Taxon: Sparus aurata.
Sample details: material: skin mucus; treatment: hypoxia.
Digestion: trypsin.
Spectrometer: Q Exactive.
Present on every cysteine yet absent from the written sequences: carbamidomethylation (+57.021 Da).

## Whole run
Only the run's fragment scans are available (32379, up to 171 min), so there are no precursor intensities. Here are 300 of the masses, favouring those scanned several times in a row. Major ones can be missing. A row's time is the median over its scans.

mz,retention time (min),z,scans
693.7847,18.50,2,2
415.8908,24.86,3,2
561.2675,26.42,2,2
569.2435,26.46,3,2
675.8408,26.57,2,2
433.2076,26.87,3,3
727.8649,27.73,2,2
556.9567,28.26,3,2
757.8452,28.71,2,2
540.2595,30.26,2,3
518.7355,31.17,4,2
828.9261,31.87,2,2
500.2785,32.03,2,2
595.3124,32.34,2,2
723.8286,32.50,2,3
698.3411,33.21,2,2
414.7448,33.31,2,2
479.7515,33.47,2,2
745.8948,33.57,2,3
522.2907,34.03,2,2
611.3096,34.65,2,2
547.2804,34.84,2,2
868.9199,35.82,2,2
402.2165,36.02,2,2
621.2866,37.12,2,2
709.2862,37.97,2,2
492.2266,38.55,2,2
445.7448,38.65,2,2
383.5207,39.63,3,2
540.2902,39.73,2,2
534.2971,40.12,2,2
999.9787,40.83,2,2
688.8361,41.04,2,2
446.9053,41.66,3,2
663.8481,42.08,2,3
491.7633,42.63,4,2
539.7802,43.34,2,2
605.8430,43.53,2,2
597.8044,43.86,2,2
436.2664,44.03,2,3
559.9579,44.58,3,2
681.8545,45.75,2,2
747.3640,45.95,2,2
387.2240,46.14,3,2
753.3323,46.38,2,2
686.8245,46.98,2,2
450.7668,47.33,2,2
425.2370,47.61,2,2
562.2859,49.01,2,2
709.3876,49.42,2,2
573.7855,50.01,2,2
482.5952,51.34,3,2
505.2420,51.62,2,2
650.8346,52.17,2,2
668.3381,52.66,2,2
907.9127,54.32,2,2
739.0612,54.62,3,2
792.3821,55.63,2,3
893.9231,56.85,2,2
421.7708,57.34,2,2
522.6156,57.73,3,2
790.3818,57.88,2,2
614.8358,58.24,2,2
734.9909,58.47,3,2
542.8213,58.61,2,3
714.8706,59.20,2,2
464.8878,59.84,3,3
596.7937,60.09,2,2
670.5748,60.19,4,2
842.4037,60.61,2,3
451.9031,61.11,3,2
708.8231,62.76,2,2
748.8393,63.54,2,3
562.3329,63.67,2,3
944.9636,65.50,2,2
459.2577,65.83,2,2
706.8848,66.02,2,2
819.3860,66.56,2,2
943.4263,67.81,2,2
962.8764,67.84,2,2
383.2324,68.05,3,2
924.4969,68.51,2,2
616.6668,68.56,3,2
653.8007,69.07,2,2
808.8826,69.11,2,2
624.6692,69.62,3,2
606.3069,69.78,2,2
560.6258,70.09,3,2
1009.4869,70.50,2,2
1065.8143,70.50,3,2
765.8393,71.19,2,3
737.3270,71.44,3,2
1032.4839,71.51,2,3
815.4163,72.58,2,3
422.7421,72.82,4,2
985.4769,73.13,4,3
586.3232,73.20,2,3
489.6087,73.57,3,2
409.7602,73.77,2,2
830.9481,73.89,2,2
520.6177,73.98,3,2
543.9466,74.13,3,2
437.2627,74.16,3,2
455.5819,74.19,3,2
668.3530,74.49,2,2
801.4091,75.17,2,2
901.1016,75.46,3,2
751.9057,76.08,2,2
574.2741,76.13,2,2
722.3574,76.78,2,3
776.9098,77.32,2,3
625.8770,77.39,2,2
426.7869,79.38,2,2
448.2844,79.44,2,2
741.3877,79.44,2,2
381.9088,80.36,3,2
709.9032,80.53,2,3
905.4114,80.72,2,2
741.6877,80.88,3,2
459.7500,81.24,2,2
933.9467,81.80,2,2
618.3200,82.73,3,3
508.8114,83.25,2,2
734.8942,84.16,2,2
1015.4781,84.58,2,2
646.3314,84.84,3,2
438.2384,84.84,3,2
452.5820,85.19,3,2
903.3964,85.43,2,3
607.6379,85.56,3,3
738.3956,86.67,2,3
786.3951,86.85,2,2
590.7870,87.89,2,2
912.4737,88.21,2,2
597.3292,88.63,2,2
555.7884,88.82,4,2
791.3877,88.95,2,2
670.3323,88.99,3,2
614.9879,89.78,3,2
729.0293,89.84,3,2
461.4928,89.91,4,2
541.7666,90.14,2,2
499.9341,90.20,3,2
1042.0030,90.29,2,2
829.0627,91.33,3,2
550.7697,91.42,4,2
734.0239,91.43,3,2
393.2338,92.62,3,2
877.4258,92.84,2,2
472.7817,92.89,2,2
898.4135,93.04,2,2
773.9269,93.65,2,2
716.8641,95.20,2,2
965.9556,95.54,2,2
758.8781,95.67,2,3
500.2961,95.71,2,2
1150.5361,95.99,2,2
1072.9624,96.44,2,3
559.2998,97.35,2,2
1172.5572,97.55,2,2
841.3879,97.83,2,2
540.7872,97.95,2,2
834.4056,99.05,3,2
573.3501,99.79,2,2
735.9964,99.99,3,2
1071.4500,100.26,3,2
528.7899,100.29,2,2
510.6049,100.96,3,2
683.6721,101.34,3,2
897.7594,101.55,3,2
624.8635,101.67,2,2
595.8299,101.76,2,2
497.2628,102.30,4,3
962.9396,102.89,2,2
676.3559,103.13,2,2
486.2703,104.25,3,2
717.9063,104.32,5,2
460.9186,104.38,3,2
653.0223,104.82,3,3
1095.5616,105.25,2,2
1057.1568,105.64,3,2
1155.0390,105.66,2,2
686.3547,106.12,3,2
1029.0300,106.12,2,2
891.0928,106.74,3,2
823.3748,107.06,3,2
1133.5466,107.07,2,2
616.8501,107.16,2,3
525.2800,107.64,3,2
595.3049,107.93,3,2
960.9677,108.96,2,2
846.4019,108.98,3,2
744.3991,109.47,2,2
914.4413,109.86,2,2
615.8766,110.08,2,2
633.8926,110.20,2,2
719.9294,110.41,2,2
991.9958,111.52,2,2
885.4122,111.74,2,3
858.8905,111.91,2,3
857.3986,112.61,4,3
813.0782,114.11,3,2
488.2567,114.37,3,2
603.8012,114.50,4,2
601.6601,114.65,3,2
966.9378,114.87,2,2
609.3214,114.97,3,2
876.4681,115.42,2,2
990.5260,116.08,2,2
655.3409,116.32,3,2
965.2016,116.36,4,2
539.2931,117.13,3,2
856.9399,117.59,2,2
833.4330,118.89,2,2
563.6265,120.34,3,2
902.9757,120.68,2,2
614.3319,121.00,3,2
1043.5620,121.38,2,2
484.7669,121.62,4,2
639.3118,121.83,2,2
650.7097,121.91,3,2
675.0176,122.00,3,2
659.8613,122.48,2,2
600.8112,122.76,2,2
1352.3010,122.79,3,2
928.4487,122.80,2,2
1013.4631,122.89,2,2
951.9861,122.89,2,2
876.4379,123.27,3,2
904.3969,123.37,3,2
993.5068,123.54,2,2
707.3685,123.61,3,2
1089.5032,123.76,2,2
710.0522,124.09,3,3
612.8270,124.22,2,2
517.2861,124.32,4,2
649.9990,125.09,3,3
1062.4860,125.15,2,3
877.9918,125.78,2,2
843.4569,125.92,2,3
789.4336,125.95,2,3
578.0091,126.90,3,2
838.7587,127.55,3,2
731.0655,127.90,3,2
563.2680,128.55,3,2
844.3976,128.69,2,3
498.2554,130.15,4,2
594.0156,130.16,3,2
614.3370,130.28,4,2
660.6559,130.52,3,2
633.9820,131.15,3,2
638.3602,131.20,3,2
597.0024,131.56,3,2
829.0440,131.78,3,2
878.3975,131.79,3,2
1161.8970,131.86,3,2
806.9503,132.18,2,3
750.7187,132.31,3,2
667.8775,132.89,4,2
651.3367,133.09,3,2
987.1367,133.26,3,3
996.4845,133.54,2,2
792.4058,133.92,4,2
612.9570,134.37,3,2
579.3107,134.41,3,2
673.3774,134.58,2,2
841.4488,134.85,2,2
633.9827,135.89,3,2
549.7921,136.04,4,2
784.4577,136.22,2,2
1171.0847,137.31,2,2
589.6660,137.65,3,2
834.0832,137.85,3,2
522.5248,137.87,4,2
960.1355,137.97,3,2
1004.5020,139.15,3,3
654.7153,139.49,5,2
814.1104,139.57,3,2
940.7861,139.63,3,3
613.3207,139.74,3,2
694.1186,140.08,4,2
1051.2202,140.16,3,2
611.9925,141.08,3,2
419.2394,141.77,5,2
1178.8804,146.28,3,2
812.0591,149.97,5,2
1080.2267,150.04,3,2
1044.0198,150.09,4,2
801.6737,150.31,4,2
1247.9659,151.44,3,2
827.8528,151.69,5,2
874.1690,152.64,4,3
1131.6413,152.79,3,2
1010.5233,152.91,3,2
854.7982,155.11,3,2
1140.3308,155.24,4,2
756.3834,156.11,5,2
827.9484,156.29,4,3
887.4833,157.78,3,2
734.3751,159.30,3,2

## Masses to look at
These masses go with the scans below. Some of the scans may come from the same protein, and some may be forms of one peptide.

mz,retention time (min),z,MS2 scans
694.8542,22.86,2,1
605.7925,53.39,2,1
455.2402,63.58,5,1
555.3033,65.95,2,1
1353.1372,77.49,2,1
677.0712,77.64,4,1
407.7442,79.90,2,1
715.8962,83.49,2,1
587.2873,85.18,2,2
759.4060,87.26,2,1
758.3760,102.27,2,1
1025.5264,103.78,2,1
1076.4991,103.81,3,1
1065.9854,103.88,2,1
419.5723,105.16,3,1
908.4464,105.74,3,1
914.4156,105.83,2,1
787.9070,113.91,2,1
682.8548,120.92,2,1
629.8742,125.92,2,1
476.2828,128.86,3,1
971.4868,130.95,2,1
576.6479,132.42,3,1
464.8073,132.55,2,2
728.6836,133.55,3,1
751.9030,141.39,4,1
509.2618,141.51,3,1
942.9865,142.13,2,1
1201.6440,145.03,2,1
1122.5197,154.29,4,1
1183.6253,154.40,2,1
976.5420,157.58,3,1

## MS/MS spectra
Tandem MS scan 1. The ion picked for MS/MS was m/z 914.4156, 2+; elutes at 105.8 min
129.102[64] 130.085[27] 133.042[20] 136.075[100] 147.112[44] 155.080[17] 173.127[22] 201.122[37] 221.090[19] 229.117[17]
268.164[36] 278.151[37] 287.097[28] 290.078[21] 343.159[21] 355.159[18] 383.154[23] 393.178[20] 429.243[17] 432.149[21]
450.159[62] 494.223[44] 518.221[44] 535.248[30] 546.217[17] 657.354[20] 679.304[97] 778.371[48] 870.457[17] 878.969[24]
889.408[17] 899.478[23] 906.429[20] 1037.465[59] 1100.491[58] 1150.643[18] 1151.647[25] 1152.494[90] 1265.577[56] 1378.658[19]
Peak identities:
* 147.11 = y1
* 278.15 = y2
* 393.18 = y3
* 494.22 = y4
* 679.30 = y6
* 778.37 = y7
* 906.43 = y8
* 1037.47 = y9
* 1152.49 = y10
* 1265.58 = y11
* 1378.66 = y12
* 221.09 = b2
* 450.16 = b4
* 129.10 = y1-H2O
* 130.09 = y1-NH3
* 889.41 = y8-NH3
* 432.15 = b4-H2O
* 546.22 = b5-NH3
* 201.12 = internal-DL-CO
* 229.12 = internal-DL
* 287.10 = internal-GND
* 343.16 = internal-NDL
* 136.08 = Imm-Y
Peptide: YGNDLLDMQVGQTDMK
Estimated confidence: high

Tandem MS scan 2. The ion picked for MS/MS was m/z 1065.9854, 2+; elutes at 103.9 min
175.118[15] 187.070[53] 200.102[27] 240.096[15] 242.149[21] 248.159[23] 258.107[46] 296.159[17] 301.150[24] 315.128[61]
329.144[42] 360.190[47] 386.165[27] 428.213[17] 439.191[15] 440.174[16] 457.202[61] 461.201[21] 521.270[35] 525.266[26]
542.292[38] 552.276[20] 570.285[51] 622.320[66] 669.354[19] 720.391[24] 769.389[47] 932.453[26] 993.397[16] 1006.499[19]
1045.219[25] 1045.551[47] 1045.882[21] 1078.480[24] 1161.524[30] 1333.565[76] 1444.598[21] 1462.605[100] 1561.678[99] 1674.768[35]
Peak identities:
* 248.16 = y2
* 521.27 = y4
* 622.32 = y5
* 769.39 = y6
* 932.45 = y7
* 1161.52 = y9
* 1333.57 = y11
* 1462.61 = y12
* 1561.68 = y13
* 1674.77 = y14
* 200.10 = b3
* 329.14 = b4
* 457.20 = b5
* 570.29 = b6
* 669.35 = b7
* 1444.60 = y12-H2O
* 439.19 = b5-H2O
* 440.17 = b5-NH3
* 552.28 = b6-H2O
* 301.15 = a4
* 542.29 = a6
* 187.07 = internal-GE
* 240.10 = internal-EQ-H2O
* 242.15 = internal-QI
* 258.11 = internal-EQ
* 315.13 = internal-GEQ
* 386.17 = internal-AGEQ
* 428.21 = internal-GEQI
Peptide: AAGEQIVEGDNDYFTCITK
Estimated confidence: high

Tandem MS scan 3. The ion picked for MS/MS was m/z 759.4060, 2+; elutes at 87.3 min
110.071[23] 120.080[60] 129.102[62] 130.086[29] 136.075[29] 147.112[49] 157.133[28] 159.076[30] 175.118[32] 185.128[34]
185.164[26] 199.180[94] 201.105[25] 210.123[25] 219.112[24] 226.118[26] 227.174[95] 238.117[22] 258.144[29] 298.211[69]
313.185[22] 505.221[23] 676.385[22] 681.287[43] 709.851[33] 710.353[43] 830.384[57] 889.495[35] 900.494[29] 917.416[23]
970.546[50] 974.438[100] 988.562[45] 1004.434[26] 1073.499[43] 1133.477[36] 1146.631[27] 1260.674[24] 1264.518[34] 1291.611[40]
Peak identities:
* 147.11 = y1
* 676.39 = y6
* 889.50 = y8
* 988.56 = y9
* 1146.63 = y11
* 1260.67 = y12
* 159.08 = b2
* 258.14 = b3
* 129.10 = y1-H2O
* 130.09 = y1-NH3
* 970.55 = y9-H2O
* 313.19 = internal-VNV
Peptide: SAVNSAVNVSDLTLK
Estimated confidence: fairly high

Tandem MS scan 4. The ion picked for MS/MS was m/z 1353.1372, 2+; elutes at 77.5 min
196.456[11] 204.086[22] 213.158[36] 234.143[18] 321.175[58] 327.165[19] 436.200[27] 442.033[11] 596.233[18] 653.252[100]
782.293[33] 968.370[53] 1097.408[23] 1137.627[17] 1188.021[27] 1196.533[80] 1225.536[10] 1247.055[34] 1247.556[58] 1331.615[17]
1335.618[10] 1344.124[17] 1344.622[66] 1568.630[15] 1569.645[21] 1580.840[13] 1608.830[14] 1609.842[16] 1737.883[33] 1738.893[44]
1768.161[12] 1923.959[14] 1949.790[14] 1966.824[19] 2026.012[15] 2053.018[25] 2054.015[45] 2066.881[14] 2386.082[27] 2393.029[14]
Peak identities:
* 234.14 = y2
* 321.18 = y3
* 436.20 = y4
* 596.23 = y5
* 653.25 = y6
* 782.29 = y7
* 968.37 = y8
* 1097.41 = y9
* 1568.63 = y13
* 1966.82 = y16
* 1196.53 = y20^2+
* 1247.06 = y21^2+
* 213.16 = b2
* 1137.63 = b10
* 1608.83 = b14
* 1737.88 = b15
* 1923.96 = b16
* 2053.02 = b17
* 1949.79 = y16-NH3
* 1188.02 = y20-NH3^2+
* 1580.84 = a14
* 1344.12 = parent-H2O^2+
* 1344.62 = parent-NH3^2+
* 327.17 = internal-PTQ
* 1247.56 = y21^2+ iso1
* 1569.65 = y13 iso1
* 1609.84 = b14 iso1
* 1738.89 = b15 iso1
* 2054.02 = b17 iso1
Peptide: VLTPTQVQNRPTCIEWEGCDSSK
Estimated confidence: high

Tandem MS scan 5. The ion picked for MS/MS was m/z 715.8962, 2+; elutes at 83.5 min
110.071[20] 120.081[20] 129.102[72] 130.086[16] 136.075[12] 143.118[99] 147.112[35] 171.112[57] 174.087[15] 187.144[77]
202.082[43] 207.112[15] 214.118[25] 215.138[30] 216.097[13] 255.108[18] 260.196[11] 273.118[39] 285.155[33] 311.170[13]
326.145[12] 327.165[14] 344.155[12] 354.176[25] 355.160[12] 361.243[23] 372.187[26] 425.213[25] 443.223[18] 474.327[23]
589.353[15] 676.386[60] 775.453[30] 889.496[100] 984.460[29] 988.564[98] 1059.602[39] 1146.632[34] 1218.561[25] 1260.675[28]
Against scan 3, the neutral mass is about 87.02 Da lighter. The peaks in common include scan 3's y1, y6, y8, y9, y11 and y12.
Peak identities:
* 147.11 = y1
* 260.20 = y2
* 361.24 = y3
* 474.33 = y4
* 589.35 = y5
* 676.39 = y6
* 775.45 = y7
* 889.50 = y8
* 988.56 = y9
* 1059.60 = y10
* 1146.63 = y11
* 1260.68 = y12
* 171.11 = b2
* 285.16 = b3
* 372.19 = b4
* 443.22 = b5
* 129.10 = y1-H2O
* 130.09 = y1-NH3
* 354.18 = b4-H2O
* 355.16 = b4-NH3
* 425.21 = b5-H2O
* 143.12 = a2
* 174.09 = internal-NS-CO
* 187.14 = internal-LT-CO
* 202.08 = internal-NS
* 214.12 = internal-VN
* 215.14 = internal-LT
* 255.11 = internal-NSA-H2O
* 273.12 = internal-NSA
Peptide: AVNSAVNVSDLTLK
Estimated confidence: high

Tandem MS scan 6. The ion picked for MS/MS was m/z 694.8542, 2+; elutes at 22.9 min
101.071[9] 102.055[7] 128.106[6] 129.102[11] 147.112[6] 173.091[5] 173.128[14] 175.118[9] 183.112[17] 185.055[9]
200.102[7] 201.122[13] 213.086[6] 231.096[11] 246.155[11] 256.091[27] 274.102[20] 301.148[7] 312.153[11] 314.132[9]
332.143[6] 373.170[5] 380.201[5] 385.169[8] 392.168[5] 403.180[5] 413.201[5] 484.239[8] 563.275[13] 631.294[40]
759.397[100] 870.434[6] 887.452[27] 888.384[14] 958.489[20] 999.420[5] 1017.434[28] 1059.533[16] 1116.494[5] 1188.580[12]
Peak identities:
* 175.12 = y1
* 246.16 = y2
* 563.28 = y5
* 759.40 = y7
* 380.20 = y7^2+
* 887.45 = y8
* 958.49 = y9
* 1059.53 = y10
* 1188.58 = y11
* 201.12 = b2
* 870.43 = y8-NH3
* 183.11 = b2-H2O
* 312.15 = b3-H2O
* 413.20 = b4-H2O
* 484.24 = b5-H2O
* 173.13 = a2
* 173.09 = internal-TA
* 200.10 = internal-AQ
* 213.09 = internal-TE-H2O
* 231.10 = internal-TE
* 301.15 = internal-TAQ
* 314.13 = internal-TET-H2O
* 332.14 = internal-TET
* 403.18 = internal-TETA
* 101.07 = Imm-Q
* 102.06 = Imm-E
Peptide: VTETAQPVSTEAR
Estimated confidence: high

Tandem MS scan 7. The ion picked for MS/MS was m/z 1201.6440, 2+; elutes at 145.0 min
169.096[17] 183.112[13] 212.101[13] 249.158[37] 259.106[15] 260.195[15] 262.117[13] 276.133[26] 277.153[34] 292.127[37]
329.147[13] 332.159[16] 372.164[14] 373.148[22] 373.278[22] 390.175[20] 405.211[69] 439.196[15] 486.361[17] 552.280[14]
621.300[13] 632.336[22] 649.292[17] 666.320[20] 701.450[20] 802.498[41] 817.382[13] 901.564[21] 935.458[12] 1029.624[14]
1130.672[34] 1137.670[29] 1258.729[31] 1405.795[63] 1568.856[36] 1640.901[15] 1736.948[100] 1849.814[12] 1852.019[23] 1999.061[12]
Peak identities:
* 260.20 = y2
* 373.28 = y3
* 486.36 = y4
* 701.45 = y6
* 802.50 = y7
* 901.56 = y8
* 1029.62 = y9
* 1130.67 = y10
* 1258.73 = y11
* 1405.80 = y12
* 1568.86 = y13
* 1736.95 = y15
* 277.15 = b2
* 405.21 = b3
* 552.28 = b4
* 666.32 = b5
* 649.29 = b5-NH3
* 817.38 = b7-NH3
* 249.16 = a2
* 169.10 = internal-PA
* 212.10 = internal-NP
* 262.12 = internal-FN
* 276.13 = internal-QF
* 292.13 = internal-YQ
* 332.16 = internal-PAY
* 390.18 = internal-QFN
* 439.20 = internal-YQF
Peptide: LYQFNPAYFQTQVTSQILLK
Estimated confidence: high

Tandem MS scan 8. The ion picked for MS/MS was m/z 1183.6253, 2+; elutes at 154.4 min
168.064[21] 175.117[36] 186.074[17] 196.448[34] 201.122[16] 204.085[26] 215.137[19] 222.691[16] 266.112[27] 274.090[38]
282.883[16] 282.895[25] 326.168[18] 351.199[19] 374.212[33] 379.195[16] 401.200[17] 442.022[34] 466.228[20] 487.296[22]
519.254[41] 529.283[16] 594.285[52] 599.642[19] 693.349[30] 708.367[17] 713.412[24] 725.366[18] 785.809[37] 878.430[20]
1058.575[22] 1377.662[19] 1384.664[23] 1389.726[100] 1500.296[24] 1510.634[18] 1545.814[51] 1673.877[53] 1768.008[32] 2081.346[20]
Peak identities:
* 175.12 = y1
* 374.21 = y3
* 487.30 = y4
* 1058.58 = y9
* 1389.73 = y12
* 1545.81 = y14
* 1673.88 = y15
* 266.11 = b3
* 379.20 = b4
* 466.23 = b5
* 594.29 = b7
* 693.35 = b8
* 878.43 = b10
* 519.25 = b6-H2O
* 351.20 = a4
* 201.12 = internal-LS
* 215.14 = internal-TI
Peptide: [Gln->pyro-Glu]-QGPLSAGVQGVSLMDTIELLQAR
Estimated confidence: high

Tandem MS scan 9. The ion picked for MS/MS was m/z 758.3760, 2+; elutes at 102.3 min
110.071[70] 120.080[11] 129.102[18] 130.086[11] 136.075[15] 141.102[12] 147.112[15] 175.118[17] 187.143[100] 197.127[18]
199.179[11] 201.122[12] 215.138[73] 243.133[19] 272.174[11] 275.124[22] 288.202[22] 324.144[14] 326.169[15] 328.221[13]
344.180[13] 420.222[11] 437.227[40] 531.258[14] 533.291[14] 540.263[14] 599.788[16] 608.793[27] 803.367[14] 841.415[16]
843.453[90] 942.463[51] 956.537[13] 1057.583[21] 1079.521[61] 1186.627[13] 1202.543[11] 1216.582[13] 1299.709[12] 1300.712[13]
Peak identities:
* 147.11 = y1
* 420.22 = y3
* 803.37 = y6
* 1202.54 = y10
* 215.14 = b2
* 129.10 = y1-H2O
* 130.09 = y1-NH3
* 197.13 = b2-H2O
* 187.14 = a2
* 136.08 = Imm-Y
Peptide: LTVNADVGYYSWK
Estimated confidence: fairly high
Probable second peptide in the scan: TILETLPNVGETVK, 2+, precursor 757.43. Ions: b3 328.22, y5 533.29, y8 843.45, y9 956.54, y10 1057.58, y11 1186.63, y12 1299.71

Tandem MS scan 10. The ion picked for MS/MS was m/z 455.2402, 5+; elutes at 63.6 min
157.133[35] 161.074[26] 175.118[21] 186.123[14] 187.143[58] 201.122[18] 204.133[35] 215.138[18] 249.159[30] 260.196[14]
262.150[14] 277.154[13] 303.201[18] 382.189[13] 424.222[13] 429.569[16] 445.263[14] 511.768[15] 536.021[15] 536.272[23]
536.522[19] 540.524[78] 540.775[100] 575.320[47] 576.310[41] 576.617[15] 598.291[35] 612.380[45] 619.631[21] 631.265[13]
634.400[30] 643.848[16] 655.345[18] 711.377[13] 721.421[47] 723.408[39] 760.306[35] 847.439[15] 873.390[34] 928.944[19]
Peak identities:
* 204.13 = y2
* 303.20 = y3
* 575.32 = y10^2+
* 643.85 = y11^2+
* 429.57 = y11^3+
* 873.39 = b7
* 576.62 = b14^3+
* 186.12 = y2-H2O
* 201.12 = a2
Peptide: LDRETEELHHDRVPLEVGK
Estimated confidence: fairly high

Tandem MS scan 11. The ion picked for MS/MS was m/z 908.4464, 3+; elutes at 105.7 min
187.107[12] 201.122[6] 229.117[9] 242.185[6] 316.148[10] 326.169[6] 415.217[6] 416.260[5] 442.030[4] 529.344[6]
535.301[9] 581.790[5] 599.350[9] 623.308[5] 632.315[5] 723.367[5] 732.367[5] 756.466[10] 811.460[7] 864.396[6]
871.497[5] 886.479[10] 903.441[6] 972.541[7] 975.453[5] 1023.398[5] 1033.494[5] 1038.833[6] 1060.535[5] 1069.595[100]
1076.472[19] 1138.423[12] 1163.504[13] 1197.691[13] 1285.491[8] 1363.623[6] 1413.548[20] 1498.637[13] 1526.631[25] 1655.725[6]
Peak identities:
* 416.26 = y4
* 529.34 = y5
* 756.47 = y7
* 871.50 = y8
* 972.54 = y9
* 1069.60 = y10
* 535.30 = y10^2+
* 1197.69 = y11
* 599.35 = y11^2+
* 1023.40 = b8
* 1138.42 = b9
* 1285.49 = b10
* 1413.55 = b11
* 1526.63 = b12
* 1498.64 = a12
* 242.19 = internal-IK
Peptide: DTDQYERDDFQIKPTDNLILAGR
Estimated confidence: high

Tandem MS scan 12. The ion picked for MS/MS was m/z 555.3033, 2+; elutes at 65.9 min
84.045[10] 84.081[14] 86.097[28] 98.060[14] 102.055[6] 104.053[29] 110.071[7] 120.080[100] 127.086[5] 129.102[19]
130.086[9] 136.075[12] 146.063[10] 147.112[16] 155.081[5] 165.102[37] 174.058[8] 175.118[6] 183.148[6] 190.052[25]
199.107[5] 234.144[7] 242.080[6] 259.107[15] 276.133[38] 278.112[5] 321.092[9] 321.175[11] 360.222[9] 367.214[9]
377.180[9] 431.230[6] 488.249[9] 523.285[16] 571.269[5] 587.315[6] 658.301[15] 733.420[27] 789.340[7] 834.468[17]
Peak identities:
* 147.11 = y1
* 360.22 = y3
* 523.29 = y4
* 733.42 = y6
* 367.21 = y6^2+
* 834.47 = y7
* 276.13 = b2
* 377.18 = b3
* 587.32 = b5
* 129.10 = y1-H2O
* 130.09 = y1-NH3
* 259.11 = b2-NH3
* 199.11 = internal-TP
* 278.11 = internal-YN
* 488.25 = internal-PIYN
* 84.05 = Imm-Q-NH3
* 84.08 = Imm-K-NH3
* 86.10 = Imm-L/I
* 120.08 = Imm-F
* 136.08 = Imm-Y
Peptide: FQTPIYNVK
Estimated confidence: high

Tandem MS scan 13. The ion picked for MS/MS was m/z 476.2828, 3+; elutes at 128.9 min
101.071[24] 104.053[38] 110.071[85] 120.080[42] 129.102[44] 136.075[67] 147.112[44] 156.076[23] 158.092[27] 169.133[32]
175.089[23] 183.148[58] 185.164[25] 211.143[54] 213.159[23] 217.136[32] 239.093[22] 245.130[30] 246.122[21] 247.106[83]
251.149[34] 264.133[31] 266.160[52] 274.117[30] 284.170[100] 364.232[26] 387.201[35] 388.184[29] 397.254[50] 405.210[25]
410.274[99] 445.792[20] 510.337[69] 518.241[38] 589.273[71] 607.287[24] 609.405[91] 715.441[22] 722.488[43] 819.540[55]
Peak identities:
* 147.11 = y1
* 284.17 = y2
* 397.25 = y3
* 510.34 = y4
* 609.41 = y5
* 722.49 = y6
* 819.54 = y7
* 410.27 = y7^2+
* 445.79 = y8^2+
* 405.21 = b3
* 607.29 = b5
* 129.10 = y1-H2O
* 266.16 = y2-H2O
* 274.12 = b2-H2O
* 387.20 = b3-H2O
* 388.18 = b3-NH3
* 518.24 = b4-H2O
* 589.27 = b5-H2O
* 101.07 = a1
* 264.13 = a2
* 183.15 = internal-PL-CO
* 185.16 = internal-LV-CO
* 211.14 = internal-PL
* 213.16 = internal-LV
* 217.14 = internal-LM-CO
* 245.13 = internal-LM
* 251.15 = internal-LH
* 364.23 = internal-LLH
* 104.05 = Imm-M
* 110.07 = Imm-H
* 136.08 = Imm-Y
Peptide: QYLMAPLVLLHK as its M+1 isotope
Estimated confidence: fairly high

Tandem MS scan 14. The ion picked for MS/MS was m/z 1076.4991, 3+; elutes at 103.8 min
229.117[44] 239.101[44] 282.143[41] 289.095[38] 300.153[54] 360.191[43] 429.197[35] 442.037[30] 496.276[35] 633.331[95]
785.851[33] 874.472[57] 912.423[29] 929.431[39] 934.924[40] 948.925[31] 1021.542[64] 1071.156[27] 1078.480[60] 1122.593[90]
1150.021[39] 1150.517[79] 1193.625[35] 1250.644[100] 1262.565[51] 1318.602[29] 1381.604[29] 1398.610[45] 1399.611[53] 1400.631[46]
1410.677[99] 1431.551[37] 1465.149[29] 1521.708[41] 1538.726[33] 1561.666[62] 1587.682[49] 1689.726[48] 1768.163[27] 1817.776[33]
Peak identities:
* 496.28 = y4
* 633.33 = y5
* 874.47 = y7
* 1021.54 = y8
* 1122.59 = y9
* 1193.63 = y10
* 1250.64 = y11
* 1410.68 = y12
* 1538.73 = y13
* 1150.02 = y19^2+
* 1318.60 = y22^2+
* 300.15 = b3
* 429.20 = b4
* 929.43 = b8
* 1398.61 = b12
* 1561.67 = b13
* 1689.73 = b14
* 1817.78 = b15
* 1521.71 = y13-NH3
* 282.14 = b3-H2O
* 229.12 = internal-VE
* 289.10 = internal-QC
* 1150.52 = y19^2+ iso1
* 1399.61 = b12 iso1
Peptide: EAVEYLSHPEENYQQCGATFIQHTTFK
Estimated confidence: high

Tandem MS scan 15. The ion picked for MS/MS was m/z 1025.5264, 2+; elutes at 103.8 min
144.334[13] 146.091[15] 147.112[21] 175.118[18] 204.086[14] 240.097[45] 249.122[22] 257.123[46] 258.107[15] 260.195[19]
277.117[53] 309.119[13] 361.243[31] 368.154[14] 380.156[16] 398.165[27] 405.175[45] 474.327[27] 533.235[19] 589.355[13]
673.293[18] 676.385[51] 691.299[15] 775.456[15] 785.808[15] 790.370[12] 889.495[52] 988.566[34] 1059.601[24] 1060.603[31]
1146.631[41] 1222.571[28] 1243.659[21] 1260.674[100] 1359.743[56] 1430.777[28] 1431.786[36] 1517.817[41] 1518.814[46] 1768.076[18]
Compared with scan 3, this peptide measures about 532.24 Da heavier. The peaks in common include scan 3's y1, y6, y8, y9, y11 and y12. Moved by the same mass: that scan's b3 to 790.37 (b7 here).
Peak identities:
* 147.11 = y1
* 260.20 = y2
* 361.24 = y3
* 474.33 = y4
* 589.36 = y5
* 676.39 = y6
* 775.46 = y7
* 889.50 = y8
* 988.57 = y9
* 1059.60 = y10
* 1146.63 = y11
* 1260.67 = y12
* 1359.74 = y13
* 1430.78 = y14
* 1517.82 = y15
* 277.12 = b2
* 405.18 = b3
* 533.24 = b4
* 691.30 = b6
* 790.37 = b7
* 1243.66 = y12-NH3
* 673.29 = b6-H2O
* 249.12 = a2
* 240.10 = internal-EQ-H2O
* 257.12 = internal-QQ
* 258.11 = internal-EQ
* 1060.60 = y10 iso1
* 1431.79 = y14 iso1
* 1518.81 = y15 iso1
Peptide: FEQQSAVNSAVNVSDLTLK
Estimated confidence: high

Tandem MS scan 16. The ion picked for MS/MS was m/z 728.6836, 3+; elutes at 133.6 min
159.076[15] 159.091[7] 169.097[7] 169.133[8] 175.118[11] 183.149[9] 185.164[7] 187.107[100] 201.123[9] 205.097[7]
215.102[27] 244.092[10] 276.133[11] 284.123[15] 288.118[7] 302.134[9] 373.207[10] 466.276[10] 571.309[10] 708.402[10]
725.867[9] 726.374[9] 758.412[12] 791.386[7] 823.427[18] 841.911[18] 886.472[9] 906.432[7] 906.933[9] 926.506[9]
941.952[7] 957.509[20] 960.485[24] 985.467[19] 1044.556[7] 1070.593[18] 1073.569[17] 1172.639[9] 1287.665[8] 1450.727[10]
Peak identities:
* 466.28 = y3
* 708.40 = y5
* 823.43 = y6
* 960.49 = y7
* 1073.57 = y8
* 1172.64 = y9
* 1287.67 = y10
* 1450.73 = y11
* 725.87 = y11^2+
* 791.39 = y12^2+
* 841.91 = y13^2+
* 906.43 = y14^2+
* 941.95 = y15^2+
* 985.47 = y16^2+
* 215.10 = b2
* 302.13 = b3
* 284.12 = b3-H2O
* 187.11 = a2
* 159.08 = internal-SA
* 288.12 = internal-SAE
* 726.37 = y11^2+ iso1
* 906.93 = y14^2+ iso1
Peptide: DVSAETMYDVLHDIEYRK
Estimated confidence: high

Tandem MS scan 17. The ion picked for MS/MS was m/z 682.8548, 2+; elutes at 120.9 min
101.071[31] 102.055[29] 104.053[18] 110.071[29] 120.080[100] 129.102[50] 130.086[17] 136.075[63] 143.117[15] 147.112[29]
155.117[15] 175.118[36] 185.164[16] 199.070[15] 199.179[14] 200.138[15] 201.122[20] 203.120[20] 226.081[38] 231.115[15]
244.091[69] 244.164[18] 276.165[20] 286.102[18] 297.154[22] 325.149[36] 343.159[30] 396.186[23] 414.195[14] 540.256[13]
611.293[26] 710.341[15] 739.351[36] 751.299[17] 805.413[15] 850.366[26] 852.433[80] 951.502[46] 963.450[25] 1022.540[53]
Peak identities:
* 175.12 = y1
* 540.26 = y4
* 611.29 = y5
* 739.35 = y6
* 852.43 = y7
* 951.50 = y8
* 1022.54 = y9
* 244.09 = b2
* 343.16 = b3
* 414.20 = b4
* 226.08 = b2-H2O
* 325.15 = b3-H2O
* 396.19 = b4-H2O
* 102.06 = a1
* 101.07 = Imm-Q
* 104.05 = Imm-M
* 120.08 = Imm-F
Peptide: ENVAVLQAFMSR
Estimated confidence: high

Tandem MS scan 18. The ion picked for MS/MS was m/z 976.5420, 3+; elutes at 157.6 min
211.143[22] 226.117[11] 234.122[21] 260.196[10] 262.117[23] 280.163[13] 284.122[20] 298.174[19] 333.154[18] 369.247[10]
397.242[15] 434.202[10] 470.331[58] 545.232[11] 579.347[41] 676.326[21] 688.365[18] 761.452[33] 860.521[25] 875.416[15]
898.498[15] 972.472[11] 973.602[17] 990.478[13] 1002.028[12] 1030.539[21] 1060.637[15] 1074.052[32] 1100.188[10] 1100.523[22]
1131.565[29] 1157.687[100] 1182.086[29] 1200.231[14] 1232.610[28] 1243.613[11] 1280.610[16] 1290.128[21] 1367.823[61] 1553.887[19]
Peak identities:
* 260.20 = y2
* 470.33 = y4
* 761.45 = y6
* 860.52 = y7
* 973.60 = y8
* 1060.64 = y9
* 1157.69 = y10
* 579.35 = y10^2+
* 1367.82 = y12
* 1553.89 = y14
* 262.12 = b2
* 333.15 = b3
* 434.20 = b4
* 676.33 = b6
* 990.48 = b9
* 545.23 = b5-H2O
* 972.47 = b9-H2O
* 234.12 = a2
* 211.14 = internal-PL
* 226.12 = internal-QP
* 280.16 = internal-LPS-H2O
* 284.12 = internal-GEP
* 298.17 = internal-LPS
* 397.24 = internal-PSLV
* 688.37 = internal-PSLVYQ
Peptide: NFATEILNSLSAIGEPLPSLVYQPLLK
Estimated confidence: high

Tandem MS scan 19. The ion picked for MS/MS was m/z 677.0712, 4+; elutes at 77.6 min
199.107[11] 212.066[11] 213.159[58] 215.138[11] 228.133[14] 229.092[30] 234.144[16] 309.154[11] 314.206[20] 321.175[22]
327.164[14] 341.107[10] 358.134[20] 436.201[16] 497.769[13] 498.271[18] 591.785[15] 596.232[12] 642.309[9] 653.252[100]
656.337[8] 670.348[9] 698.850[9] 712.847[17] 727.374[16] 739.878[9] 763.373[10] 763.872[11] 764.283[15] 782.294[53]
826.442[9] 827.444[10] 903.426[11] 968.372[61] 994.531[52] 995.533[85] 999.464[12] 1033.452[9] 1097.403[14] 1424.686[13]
The same neutral mass as scan 4, in a different charge state and at about the same time. Recurring here: that scan's b2, y2, y3, y4, y5, y6, y7 and y8.
Peak identities:
* 234.14 = y2
* 321.18 = y3
* 436.20 = y4
* 596.23 = y5
* 653.25 = y6
* 782.29 = y7
* 968.37 = y8
* 1033.45 = y17^2+
* 213.16 = b2
* 314.21 = b3
* 764.28 = y7-H2O
* 199.11 = internal-TP
* 215.14 = internal-LT
* 228.13 = internal-QV
* 309.15 = internal-PTQ-H2O
* 327.16 = internal-PTQ
Peptide: VLTPTQVQNRPTCIEWEGCDSSK
Estimated confidence: high

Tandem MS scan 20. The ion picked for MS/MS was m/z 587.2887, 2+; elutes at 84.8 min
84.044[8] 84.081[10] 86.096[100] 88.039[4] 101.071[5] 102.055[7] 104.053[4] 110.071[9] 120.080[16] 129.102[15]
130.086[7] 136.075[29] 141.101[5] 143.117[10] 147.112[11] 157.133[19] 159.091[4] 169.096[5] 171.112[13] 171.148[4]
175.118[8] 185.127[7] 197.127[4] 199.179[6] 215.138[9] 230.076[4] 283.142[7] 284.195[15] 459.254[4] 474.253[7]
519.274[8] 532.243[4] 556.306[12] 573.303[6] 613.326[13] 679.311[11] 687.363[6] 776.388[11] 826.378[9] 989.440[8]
Peak identities:
* 175.12 = y1
* 532.24 = y4
* 679.31 = y5
* 826.38 = y6
* 989.44 = y7
* 185.13 = b2
* 157.13 = a2
* 84.04 = Imm-E-H2O
* 86.10 = Imm-L/I
* 102.06 = Imm-E
* 120.08 = Imm-F
* 136.08 = Imm-Y
Peptide: AIYFFNNER
Estimated confidence: high

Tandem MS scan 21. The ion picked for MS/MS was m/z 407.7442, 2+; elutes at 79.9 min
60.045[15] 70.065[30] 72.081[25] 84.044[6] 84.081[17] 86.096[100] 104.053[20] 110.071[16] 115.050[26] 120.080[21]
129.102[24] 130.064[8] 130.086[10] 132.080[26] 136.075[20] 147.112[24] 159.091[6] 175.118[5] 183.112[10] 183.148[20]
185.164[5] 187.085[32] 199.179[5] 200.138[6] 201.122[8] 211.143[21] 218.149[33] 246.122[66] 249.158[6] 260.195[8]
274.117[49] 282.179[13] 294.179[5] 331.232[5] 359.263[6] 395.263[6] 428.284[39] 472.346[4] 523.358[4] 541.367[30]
Peak identities:
* 147.11 = y1
* 218.15 = y2
* 331.23 = y3
* 428.28 = y4
* 541.37 = y5
* 274.12 = b2
* 129.10 = y1-H2O
* 130.09 = y1-NH3
* 200.14 = y2-H2O
* 201.12 = y2-NH3
* 60.05 = a1
* 246.12 = a2
* 183.15 = internal-LP-CO
* 211.14 = internal-LP
* 282.18 = internal-PIA
* 395.26 = internal-LPIA
* 70.07 = Imm-P
* 84.08 = Imm-K-NH3
* 86.10 = Imm-L/I
* 159.09 = Imm-W
Peptide: SWLPIAK
Estimated confidence: high

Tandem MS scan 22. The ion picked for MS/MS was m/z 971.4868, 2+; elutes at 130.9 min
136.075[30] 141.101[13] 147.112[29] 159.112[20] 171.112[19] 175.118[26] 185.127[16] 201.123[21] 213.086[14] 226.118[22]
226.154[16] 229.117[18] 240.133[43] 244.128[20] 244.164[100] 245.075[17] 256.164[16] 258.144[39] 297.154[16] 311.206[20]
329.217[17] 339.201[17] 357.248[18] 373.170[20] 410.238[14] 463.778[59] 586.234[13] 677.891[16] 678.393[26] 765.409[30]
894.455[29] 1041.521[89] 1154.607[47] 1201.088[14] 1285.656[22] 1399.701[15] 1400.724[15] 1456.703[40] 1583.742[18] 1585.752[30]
Peak identities:
* 147.11 = y1
* 244.16 = y2
* 357.25 = y3
* 765.41 = y7
* 894.46 = y8
* 1041.52 = y9
* 1154.61 = y10
* 1285.66 = y11
* 1399.70 = y12
* 1456.70 = y13
* 1585.75 = y14
* 171.11 = b2
* 258.14 = b3
* 226.15 = y2-H2O
* 240.13 = b3-H2O
* 339.20 = b4-H2O
* 201.12 = internal-VE-CO
* 226.12 = internal-GSV-H2O
* 229.12 = internal-VE
* 244.13 = internal-GSV
* 373.17 = internal-GSVE
* 136.08 = Imm-Y
Peptide: IGSVEGNMIFEGTSYLPK
Estimated confidence: high

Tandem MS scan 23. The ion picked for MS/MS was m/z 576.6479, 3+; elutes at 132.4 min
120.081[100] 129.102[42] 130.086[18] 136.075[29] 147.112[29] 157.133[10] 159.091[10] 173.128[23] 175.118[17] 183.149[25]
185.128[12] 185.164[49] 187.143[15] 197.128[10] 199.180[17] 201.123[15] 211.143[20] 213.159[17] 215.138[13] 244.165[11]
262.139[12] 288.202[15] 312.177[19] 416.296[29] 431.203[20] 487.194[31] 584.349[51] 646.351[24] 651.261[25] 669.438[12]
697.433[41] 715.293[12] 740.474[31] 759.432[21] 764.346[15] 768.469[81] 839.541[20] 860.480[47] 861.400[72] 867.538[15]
Peak identities:
* 147.11 = y1
* 262.14 = y2
* 651.26 = y5
* 764.35 = y6
* 861.40 = y7
* 431.20 = y7^2+
* 584.35 = b6
* 697.43 = b7
* 768.47 = b8
* 867.54 = b9
* 129.10 = y1-H2O
* 130.09 = y1-NH3
* 669.44 = a7
* 740.47 = a8
* 839.54 = a9
* 715.29 = internal-PLMEED
Peptide: RGIVSALAVPLMEEDK
Estimated confidence: high
Probable second peptide in the scan: VLVMHGGLFSEDGVTLDDLRK, 4+, precursor 576.05. Ions: b2 213.16, y3 416.30, y5 646.35, y6 759.43, y7 860.48

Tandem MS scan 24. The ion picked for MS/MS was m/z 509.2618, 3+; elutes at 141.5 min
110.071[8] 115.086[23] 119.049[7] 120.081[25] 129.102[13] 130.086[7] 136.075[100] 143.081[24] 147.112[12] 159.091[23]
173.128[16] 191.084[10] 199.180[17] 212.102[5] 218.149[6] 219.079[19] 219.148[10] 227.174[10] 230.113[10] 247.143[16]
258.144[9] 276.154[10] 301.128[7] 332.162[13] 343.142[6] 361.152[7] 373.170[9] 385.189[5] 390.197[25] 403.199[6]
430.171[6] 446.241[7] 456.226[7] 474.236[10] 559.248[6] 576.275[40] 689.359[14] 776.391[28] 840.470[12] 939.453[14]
Peak identities:
* 147.11 = y1
* 276.15 = y2
* 390.20 = y3
* 576.28 = y4
* 689.36 = y5
* 776.39 = y6
* 939.45 = y7
* 143.08 = b2
* 230.11 = b3
* 361.15 = b4
* 474.24 = b5
* 129.10 = y1-H2O
* 130.09 = y1-NH3
* 258.14 = y2-H2O
* 373.17 = y3-NH3
* 559.25 = y4-NH3
* 212.10 = b3-H2O
* 343.14 = b4-H2O
* 456.23 = b5-H2O
* 115.09 = a2
* 446.24 = a5
* 191.08 = internal-SM-CO
* 199.18 = internal-LL-CO
* 219.08 = internal-SM
* 227.17 = internal-LL
* 301.13 = internal-WN
* 332.16 = internal-SML
* 403.20 = internal-ASML
* 430.17 = internal-WNE
* 136.08 = Imm-Y
* 159.09 = Imm-W
Peptide: AASMLLYSLWNEK
Estimated confidence: high

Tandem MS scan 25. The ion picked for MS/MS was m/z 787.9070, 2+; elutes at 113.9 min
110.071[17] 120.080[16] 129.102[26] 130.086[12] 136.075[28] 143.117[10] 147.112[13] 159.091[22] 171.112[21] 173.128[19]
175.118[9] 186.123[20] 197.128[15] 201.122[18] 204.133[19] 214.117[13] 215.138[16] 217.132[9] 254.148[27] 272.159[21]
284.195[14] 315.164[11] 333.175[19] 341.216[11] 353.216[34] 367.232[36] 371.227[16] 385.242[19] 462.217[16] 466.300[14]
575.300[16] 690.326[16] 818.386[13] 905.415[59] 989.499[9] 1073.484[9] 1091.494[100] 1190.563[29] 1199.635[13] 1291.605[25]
Peak identities:
* 147.11 = y1
* 204.13 = y2
* 333.18 = y3
* 462.22 = y4
* 575.30 = y5
* 690.33 = y6
* 818.39 = y7
* 905.42 = y8
* 1091.49 = y9
* 1190.56 = y10
* 1291.61 = y11
* 171.11 = b2
* 284.20 = b3
* 385.24 = b4
* 129.10 = y1-H2O
* 130.09 = y1-NH3
* 186.12 = y2-H2O
* 315.16 = y3-H2O
* 1073.48 = y9-H2O
* 367.23 = b4-H2O
* 466.30 = b5-H2O
* 143.12 = a2
* 173.13 = internal-TV-CO
* 197.13 = internal-IT-H2O
* 201.12 = internal-TV
* 215.14 = internal-IT
* 254.15 = internal-GIT-H2O
* 272.16 = internal-GIT
* 371.23 = internal-GITV
* 159.09 = Imm-W
Peptide: LGITVWSQDLEEGK
Estimated confidence: high

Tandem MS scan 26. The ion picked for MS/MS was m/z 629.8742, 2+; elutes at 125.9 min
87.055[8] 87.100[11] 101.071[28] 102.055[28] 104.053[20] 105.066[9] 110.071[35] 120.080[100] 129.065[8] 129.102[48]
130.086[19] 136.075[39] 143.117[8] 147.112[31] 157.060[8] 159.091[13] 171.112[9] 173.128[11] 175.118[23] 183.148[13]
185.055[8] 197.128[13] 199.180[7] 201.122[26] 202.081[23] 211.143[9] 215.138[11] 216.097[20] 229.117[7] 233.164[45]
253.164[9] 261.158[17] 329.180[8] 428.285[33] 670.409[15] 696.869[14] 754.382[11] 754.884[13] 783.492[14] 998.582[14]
Peak identities:
* 147.11 = y1
* 428.29 = y4
* 670.41 = y6
* 783.49 = y7
* 998.58 = y9
* 261.16 = b2
* 129.10 = y1-H2O
* 130.09 = y1-NH3
* 201.12 = y2-NH3
* 233.16 = a2
* 329.18 = internal-LSQ
* 101.07 = Imm-Q
* 102.06 = Imm-E
* 120.08 = Imm-F
Peptide: FLSQILEPLAK
Estimated confidence: high

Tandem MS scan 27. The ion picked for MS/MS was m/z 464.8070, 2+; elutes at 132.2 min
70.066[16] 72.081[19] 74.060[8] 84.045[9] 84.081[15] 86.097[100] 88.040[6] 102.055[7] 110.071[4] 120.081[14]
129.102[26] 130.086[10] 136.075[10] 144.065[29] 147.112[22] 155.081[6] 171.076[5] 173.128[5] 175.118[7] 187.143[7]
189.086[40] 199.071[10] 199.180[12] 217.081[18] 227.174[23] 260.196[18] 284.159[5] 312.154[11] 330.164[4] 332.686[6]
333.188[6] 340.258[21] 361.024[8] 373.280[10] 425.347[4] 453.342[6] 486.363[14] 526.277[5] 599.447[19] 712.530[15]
Peak identities:
* 147.11 = y1
* 260.20 = y2
* 373.28 = y3
* 486.36 = y4
* 599.45 = y5
* 712.53 = y6
* 217.08 = b2
* 330.16 = b3
* 129.10 = y1-H2O
* 130.09 = y1-NH3
* 199.07 = b2-H2O
* 312.15 = b3-H2O
* 88.04 = a1
* 189.09 = a2
* 199.18 = internal-LL-CO
* 227.17 = internal-LL
* 340.26 = internal-LLL
* 453.34 = internal-LLLL
* 74.06 = Imm-T
* 84.08 = Imm-K-NH3
* 86.10 = Imm-L/I
Peptide: DTLLLLLK
Estimated confidence: high

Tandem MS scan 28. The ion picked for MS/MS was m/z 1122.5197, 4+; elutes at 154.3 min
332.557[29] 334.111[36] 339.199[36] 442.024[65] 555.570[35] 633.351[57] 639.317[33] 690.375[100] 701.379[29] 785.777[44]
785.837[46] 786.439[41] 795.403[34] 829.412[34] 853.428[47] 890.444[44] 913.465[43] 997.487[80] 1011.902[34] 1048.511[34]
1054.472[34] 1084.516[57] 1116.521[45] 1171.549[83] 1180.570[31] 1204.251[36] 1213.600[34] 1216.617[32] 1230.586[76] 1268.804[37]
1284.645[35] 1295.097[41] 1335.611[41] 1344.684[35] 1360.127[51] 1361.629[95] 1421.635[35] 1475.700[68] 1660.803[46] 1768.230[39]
Peak identities: none made
Peptide: not identified

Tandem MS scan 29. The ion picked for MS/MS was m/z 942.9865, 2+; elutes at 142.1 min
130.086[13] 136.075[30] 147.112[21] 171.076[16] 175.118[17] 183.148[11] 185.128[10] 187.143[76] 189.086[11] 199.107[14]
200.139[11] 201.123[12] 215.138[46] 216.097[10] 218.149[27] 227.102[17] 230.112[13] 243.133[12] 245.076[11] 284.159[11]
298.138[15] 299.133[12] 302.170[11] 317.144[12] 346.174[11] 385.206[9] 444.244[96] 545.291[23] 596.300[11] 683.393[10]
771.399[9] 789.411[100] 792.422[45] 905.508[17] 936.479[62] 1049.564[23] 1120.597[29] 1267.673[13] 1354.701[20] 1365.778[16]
Peak identities:
* 147.11 = y1
* 218.15 = y2
* 444.24 = y4
* 545.29 = y5
* 789.41 = y7
* 936.48 = y8
* 1049.56 = y9
* 1120.60 = y10
* 1267.67 = y11
* 1354.70 = y12
* 215.14 = b2
* 302.17 = b3
* 130.09 = y1-NH3
* 200.14 = y2-H2O
* 201.12 = y2-NH3
* 771.40 = y7-H2O
* 284.16 = b3-H2O
* 385.21 = b4-H2O
* 187.14 = a2
* 171.08 = internal-ST-H2O
* 185.13 = internal-AI
* 189.09 = internal-ST
* 199.11 = internal-TP
* 216.10 = internal-QS
* 227.10 = internal-PE
* 230.11 = internal-TQ
* 298.14 = internal-PEA
* 299.13 = internal-STQ-H2O
* 317.14 = internal-STQ
* 346.17 = internal-PFT
Peptide: TISTQSFAIFPFTPEAK
Estimated confidence: high

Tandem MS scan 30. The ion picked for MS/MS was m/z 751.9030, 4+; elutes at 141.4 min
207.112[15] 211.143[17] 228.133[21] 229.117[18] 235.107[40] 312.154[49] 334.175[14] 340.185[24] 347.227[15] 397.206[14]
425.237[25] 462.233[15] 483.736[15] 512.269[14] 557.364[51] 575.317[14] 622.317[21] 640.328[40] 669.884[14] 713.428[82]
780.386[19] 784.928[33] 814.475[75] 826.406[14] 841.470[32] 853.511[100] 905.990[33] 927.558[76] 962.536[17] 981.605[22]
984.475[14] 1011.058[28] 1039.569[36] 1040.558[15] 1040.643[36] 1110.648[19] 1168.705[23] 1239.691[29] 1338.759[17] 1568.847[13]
Peak identities:
* 347.23 = y3
* 557.36 = y5
* 853.51 = y8
* 981.61 = y9
* 1110.65 = y10
* 1239.69 = y11
* 1338.76 = y12
* 669.88 = y12^2+
* 1568.85 = y14
* 784.93 = y14^2+
* 841.47 = y15^2+
* 905.99 = y16^2+
* 962.54 = y17^2+
* 1011.06 = y18^2+
* 1039.57 = y19^2+
* 312.15 = b3
* 425.24 = b4
* 512.27 = b5
* 640.33 = b6
* 826.41 = b7
* 984.48 = b9
* 622.32 = b6-H2O
* 211.14 = internal-PL
* 229.12 = internal-DL
* 340.19 = internal-PLE
* 397.21 = internal-GPLE
Peptide: PVDLSQWTGPLELTEVEEKPAQPLTVK
Estimated confidence: high
Probable second peptide in the scan: YAVQLLTPASLLGR, 2+, precursor 751.44. Ions: b2 235.11, b3 334.18, b4 462.23, b5 575.32, y7 713.43, y8 814.48, y9 927.56, y10 1040.64, y11 1168.71

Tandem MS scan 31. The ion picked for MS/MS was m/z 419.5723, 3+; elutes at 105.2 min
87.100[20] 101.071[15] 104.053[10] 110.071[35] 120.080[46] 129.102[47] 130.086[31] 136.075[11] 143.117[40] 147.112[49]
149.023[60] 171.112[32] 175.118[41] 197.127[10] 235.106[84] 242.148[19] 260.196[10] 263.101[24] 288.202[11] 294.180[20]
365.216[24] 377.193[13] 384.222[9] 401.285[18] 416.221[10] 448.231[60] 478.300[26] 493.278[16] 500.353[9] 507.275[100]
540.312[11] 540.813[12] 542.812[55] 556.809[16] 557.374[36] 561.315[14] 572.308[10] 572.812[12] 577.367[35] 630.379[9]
Peak identities:
* 147.11 = y1
* 260.20 = y2
* 416.22 = y7^2+
* 572.31 = y11^2+
* 171.11 = b2
* 242.15 = b3
* 129.10 = y1-H2O
* 130.09 = y1-NH3
* 630.38 = y6-CH4SO
* 384.22 = y7-CH4SO^2+
* 540.31 = y11-CH4SO^2+
* 143.12 = a2
* 104.05 = Imm-M
* 110.07 = Imm-H
* 540.81 = y11-CH4SO^2+ iso1
* 572.81 = y11^2+ iso1
Peptide: LGALAHM[Oxidation]SSLLK
Estimated confidence: high

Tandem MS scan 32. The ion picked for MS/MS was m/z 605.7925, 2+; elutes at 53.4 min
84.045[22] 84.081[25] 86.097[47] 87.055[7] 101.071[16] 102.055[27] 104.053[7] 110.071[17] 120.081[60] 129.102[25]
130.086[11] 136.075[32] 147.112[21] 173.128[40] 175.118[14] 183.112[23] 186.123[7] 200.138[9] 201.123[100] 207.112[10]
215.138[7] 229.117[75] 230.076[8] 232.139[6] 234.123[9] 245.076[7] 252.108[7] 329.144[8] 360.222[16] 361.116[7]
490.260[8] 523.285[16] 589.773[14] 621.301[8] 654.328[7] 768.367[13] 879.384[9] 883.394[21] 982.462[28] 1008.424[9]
Peak identities:
* 147.11 = y1
* 360.22 = y3
* 523.29 = y4
* 654.33 = y5
* 768.37 = y6
* 883.39 = y7
* 982.46 = y8
* 229.12 = b2
* 129.10 = y1-H2O
* 130.09 = y1-NH3
* 201.12 = a2
* 230.08 = internal-DN
* 329.14 = internal-VDN
* 361.12 = internal-DNM
* 84.05 = Imm-E-H2O
* 84.08 = Imm-K-NH3
* 87.06 = Imm-N
* 102.06 = Imm-E
* 104.05 = Imm-M
* 136.08 = Imm-Y
Peptide: VEVDNMYNVK
Estimated confidence: high

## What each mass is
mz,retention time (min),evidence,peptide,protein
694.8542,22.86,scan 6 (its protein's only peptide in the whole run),VTETAQPVSTEAR,Uncharacterized protein (A0A671YAG6) (rests on one peptide)
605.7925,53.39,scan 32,VEVDNMYNVK,apobb.1
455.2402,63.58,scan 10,LDRETEELHHDRVPLEVGK,EDF1
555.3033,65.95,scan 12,FQTPIYNVK,apobb.1
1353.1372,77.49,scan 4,VLTPTQVQNRPTCIEWEGCDSSK,pebp1
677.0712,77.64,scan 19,VLTPTQVQNRPTCIEWEGCDSSK,pebp1
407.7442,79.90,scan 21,SWLPIAK,STARD10
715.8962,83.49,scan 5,AVNSAVNVSDLTLK,PKP1
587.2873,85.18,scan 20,AIYFFNNER,apobb.1
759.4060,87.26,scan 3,SAVNSAVNVSDLTLK,PKP1
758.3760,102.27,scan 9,LTVNADVGYYSWK,STARD10
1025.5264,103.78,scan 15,FEQQSAVNSAVNVSDLTLK,PKP1
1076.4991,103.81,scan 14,EAVEYLSHPEENYQQCGATFIQHTTFK,PKP1
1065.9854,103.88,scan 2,AAGEQIVEGDNDYFTCITK,DNAJC2
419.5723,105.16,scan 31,LGALAHM[Oxidation]SSLLK,PKP1
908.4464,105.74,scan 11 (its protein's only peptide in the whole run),DTDQYERDDFQIKPTDNLILAGR,PWP1 (rests on one peptide)
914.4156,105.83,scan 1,YGNDLLDMQVGQTDMK,apobb.1
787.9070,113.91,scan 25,LGITVWSQDLEEGK,STARD10
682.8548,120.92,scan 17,ENVAVLQAFMSR,RANGAP1
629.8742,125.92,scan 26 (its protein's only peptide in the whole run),FLSQILEPLAK,FBXO22 (rests on one peptide)
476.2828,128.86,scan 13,QYLMAPLVLLHK as its M+1 isotope,"Arachidonate 12-lipoxygenase, 12R-type-like (A0A671WZH0)"
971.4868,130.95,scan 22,IGSVEGNMIFEGTSYLPK,apobb.1
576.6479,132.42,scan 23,RGIVSALAVPLMEEDK,apobb.1
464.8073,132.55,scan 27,DTLLLLLK,VIT domain-containing protein (A0A671W195)
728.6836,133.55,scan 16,DVSAETMYDVLHDIEYRK,STARD10
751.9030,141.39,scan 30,PVDLSQWTGPLELTEVEEKPAQPLTVK,pebp1
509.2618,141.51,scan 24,AASMLLYSLWNEK,PKP1
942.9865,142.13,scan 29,TISTQSFAIFPFTPEAK,apobb.1
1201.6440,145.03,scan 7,LYQFNPAYFQTQVTSQILLK,EIF3K
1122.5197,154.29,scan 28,no label,-
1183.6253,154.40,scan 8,[Gln->pyro-Glu]-QGPLSAGVQGVSLMDTIELLQAR,DCTN2
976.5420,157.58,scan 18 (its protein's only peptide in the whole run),NFATEILNSLSAIGEPLPSLVYQPLLK,GLMN (rests on one peptide)

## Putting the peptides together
- Scans 1, 12, 20, 22, 23, 29 and 32: 7 peptides of Vitellogenin domain-containing protein (apobb.1, A0A671W882). These scans cover residues 111-120, 136-151, 614-631, 1162-1177, 1249-1257, 1461-1477 and 2600-2608 of its 3768 residues.
- Scans 3, 5, 14, 15, 24 and 31: 6 peptides of Plakophilin 1 (PKP1, A0A671YI06). These scans cover residues 231-276, 575-586 and 683-695 of its 727 residues.
- Scans 4, 19 and 30: 2 peptides of Phosphatidylethanolamine binding protein 1 (pebp1, A0A671XG20). These scans cover residues 2-28 and 40-62 of its 187 residues.
- Scans 9, 16, 21 and 25: 4 peptides of START domain-containing protein 10 (STARD10, A0A671VT45). These scans cover residues 99-112, 125-142, 157-169 and 184-190 of its 328 residues.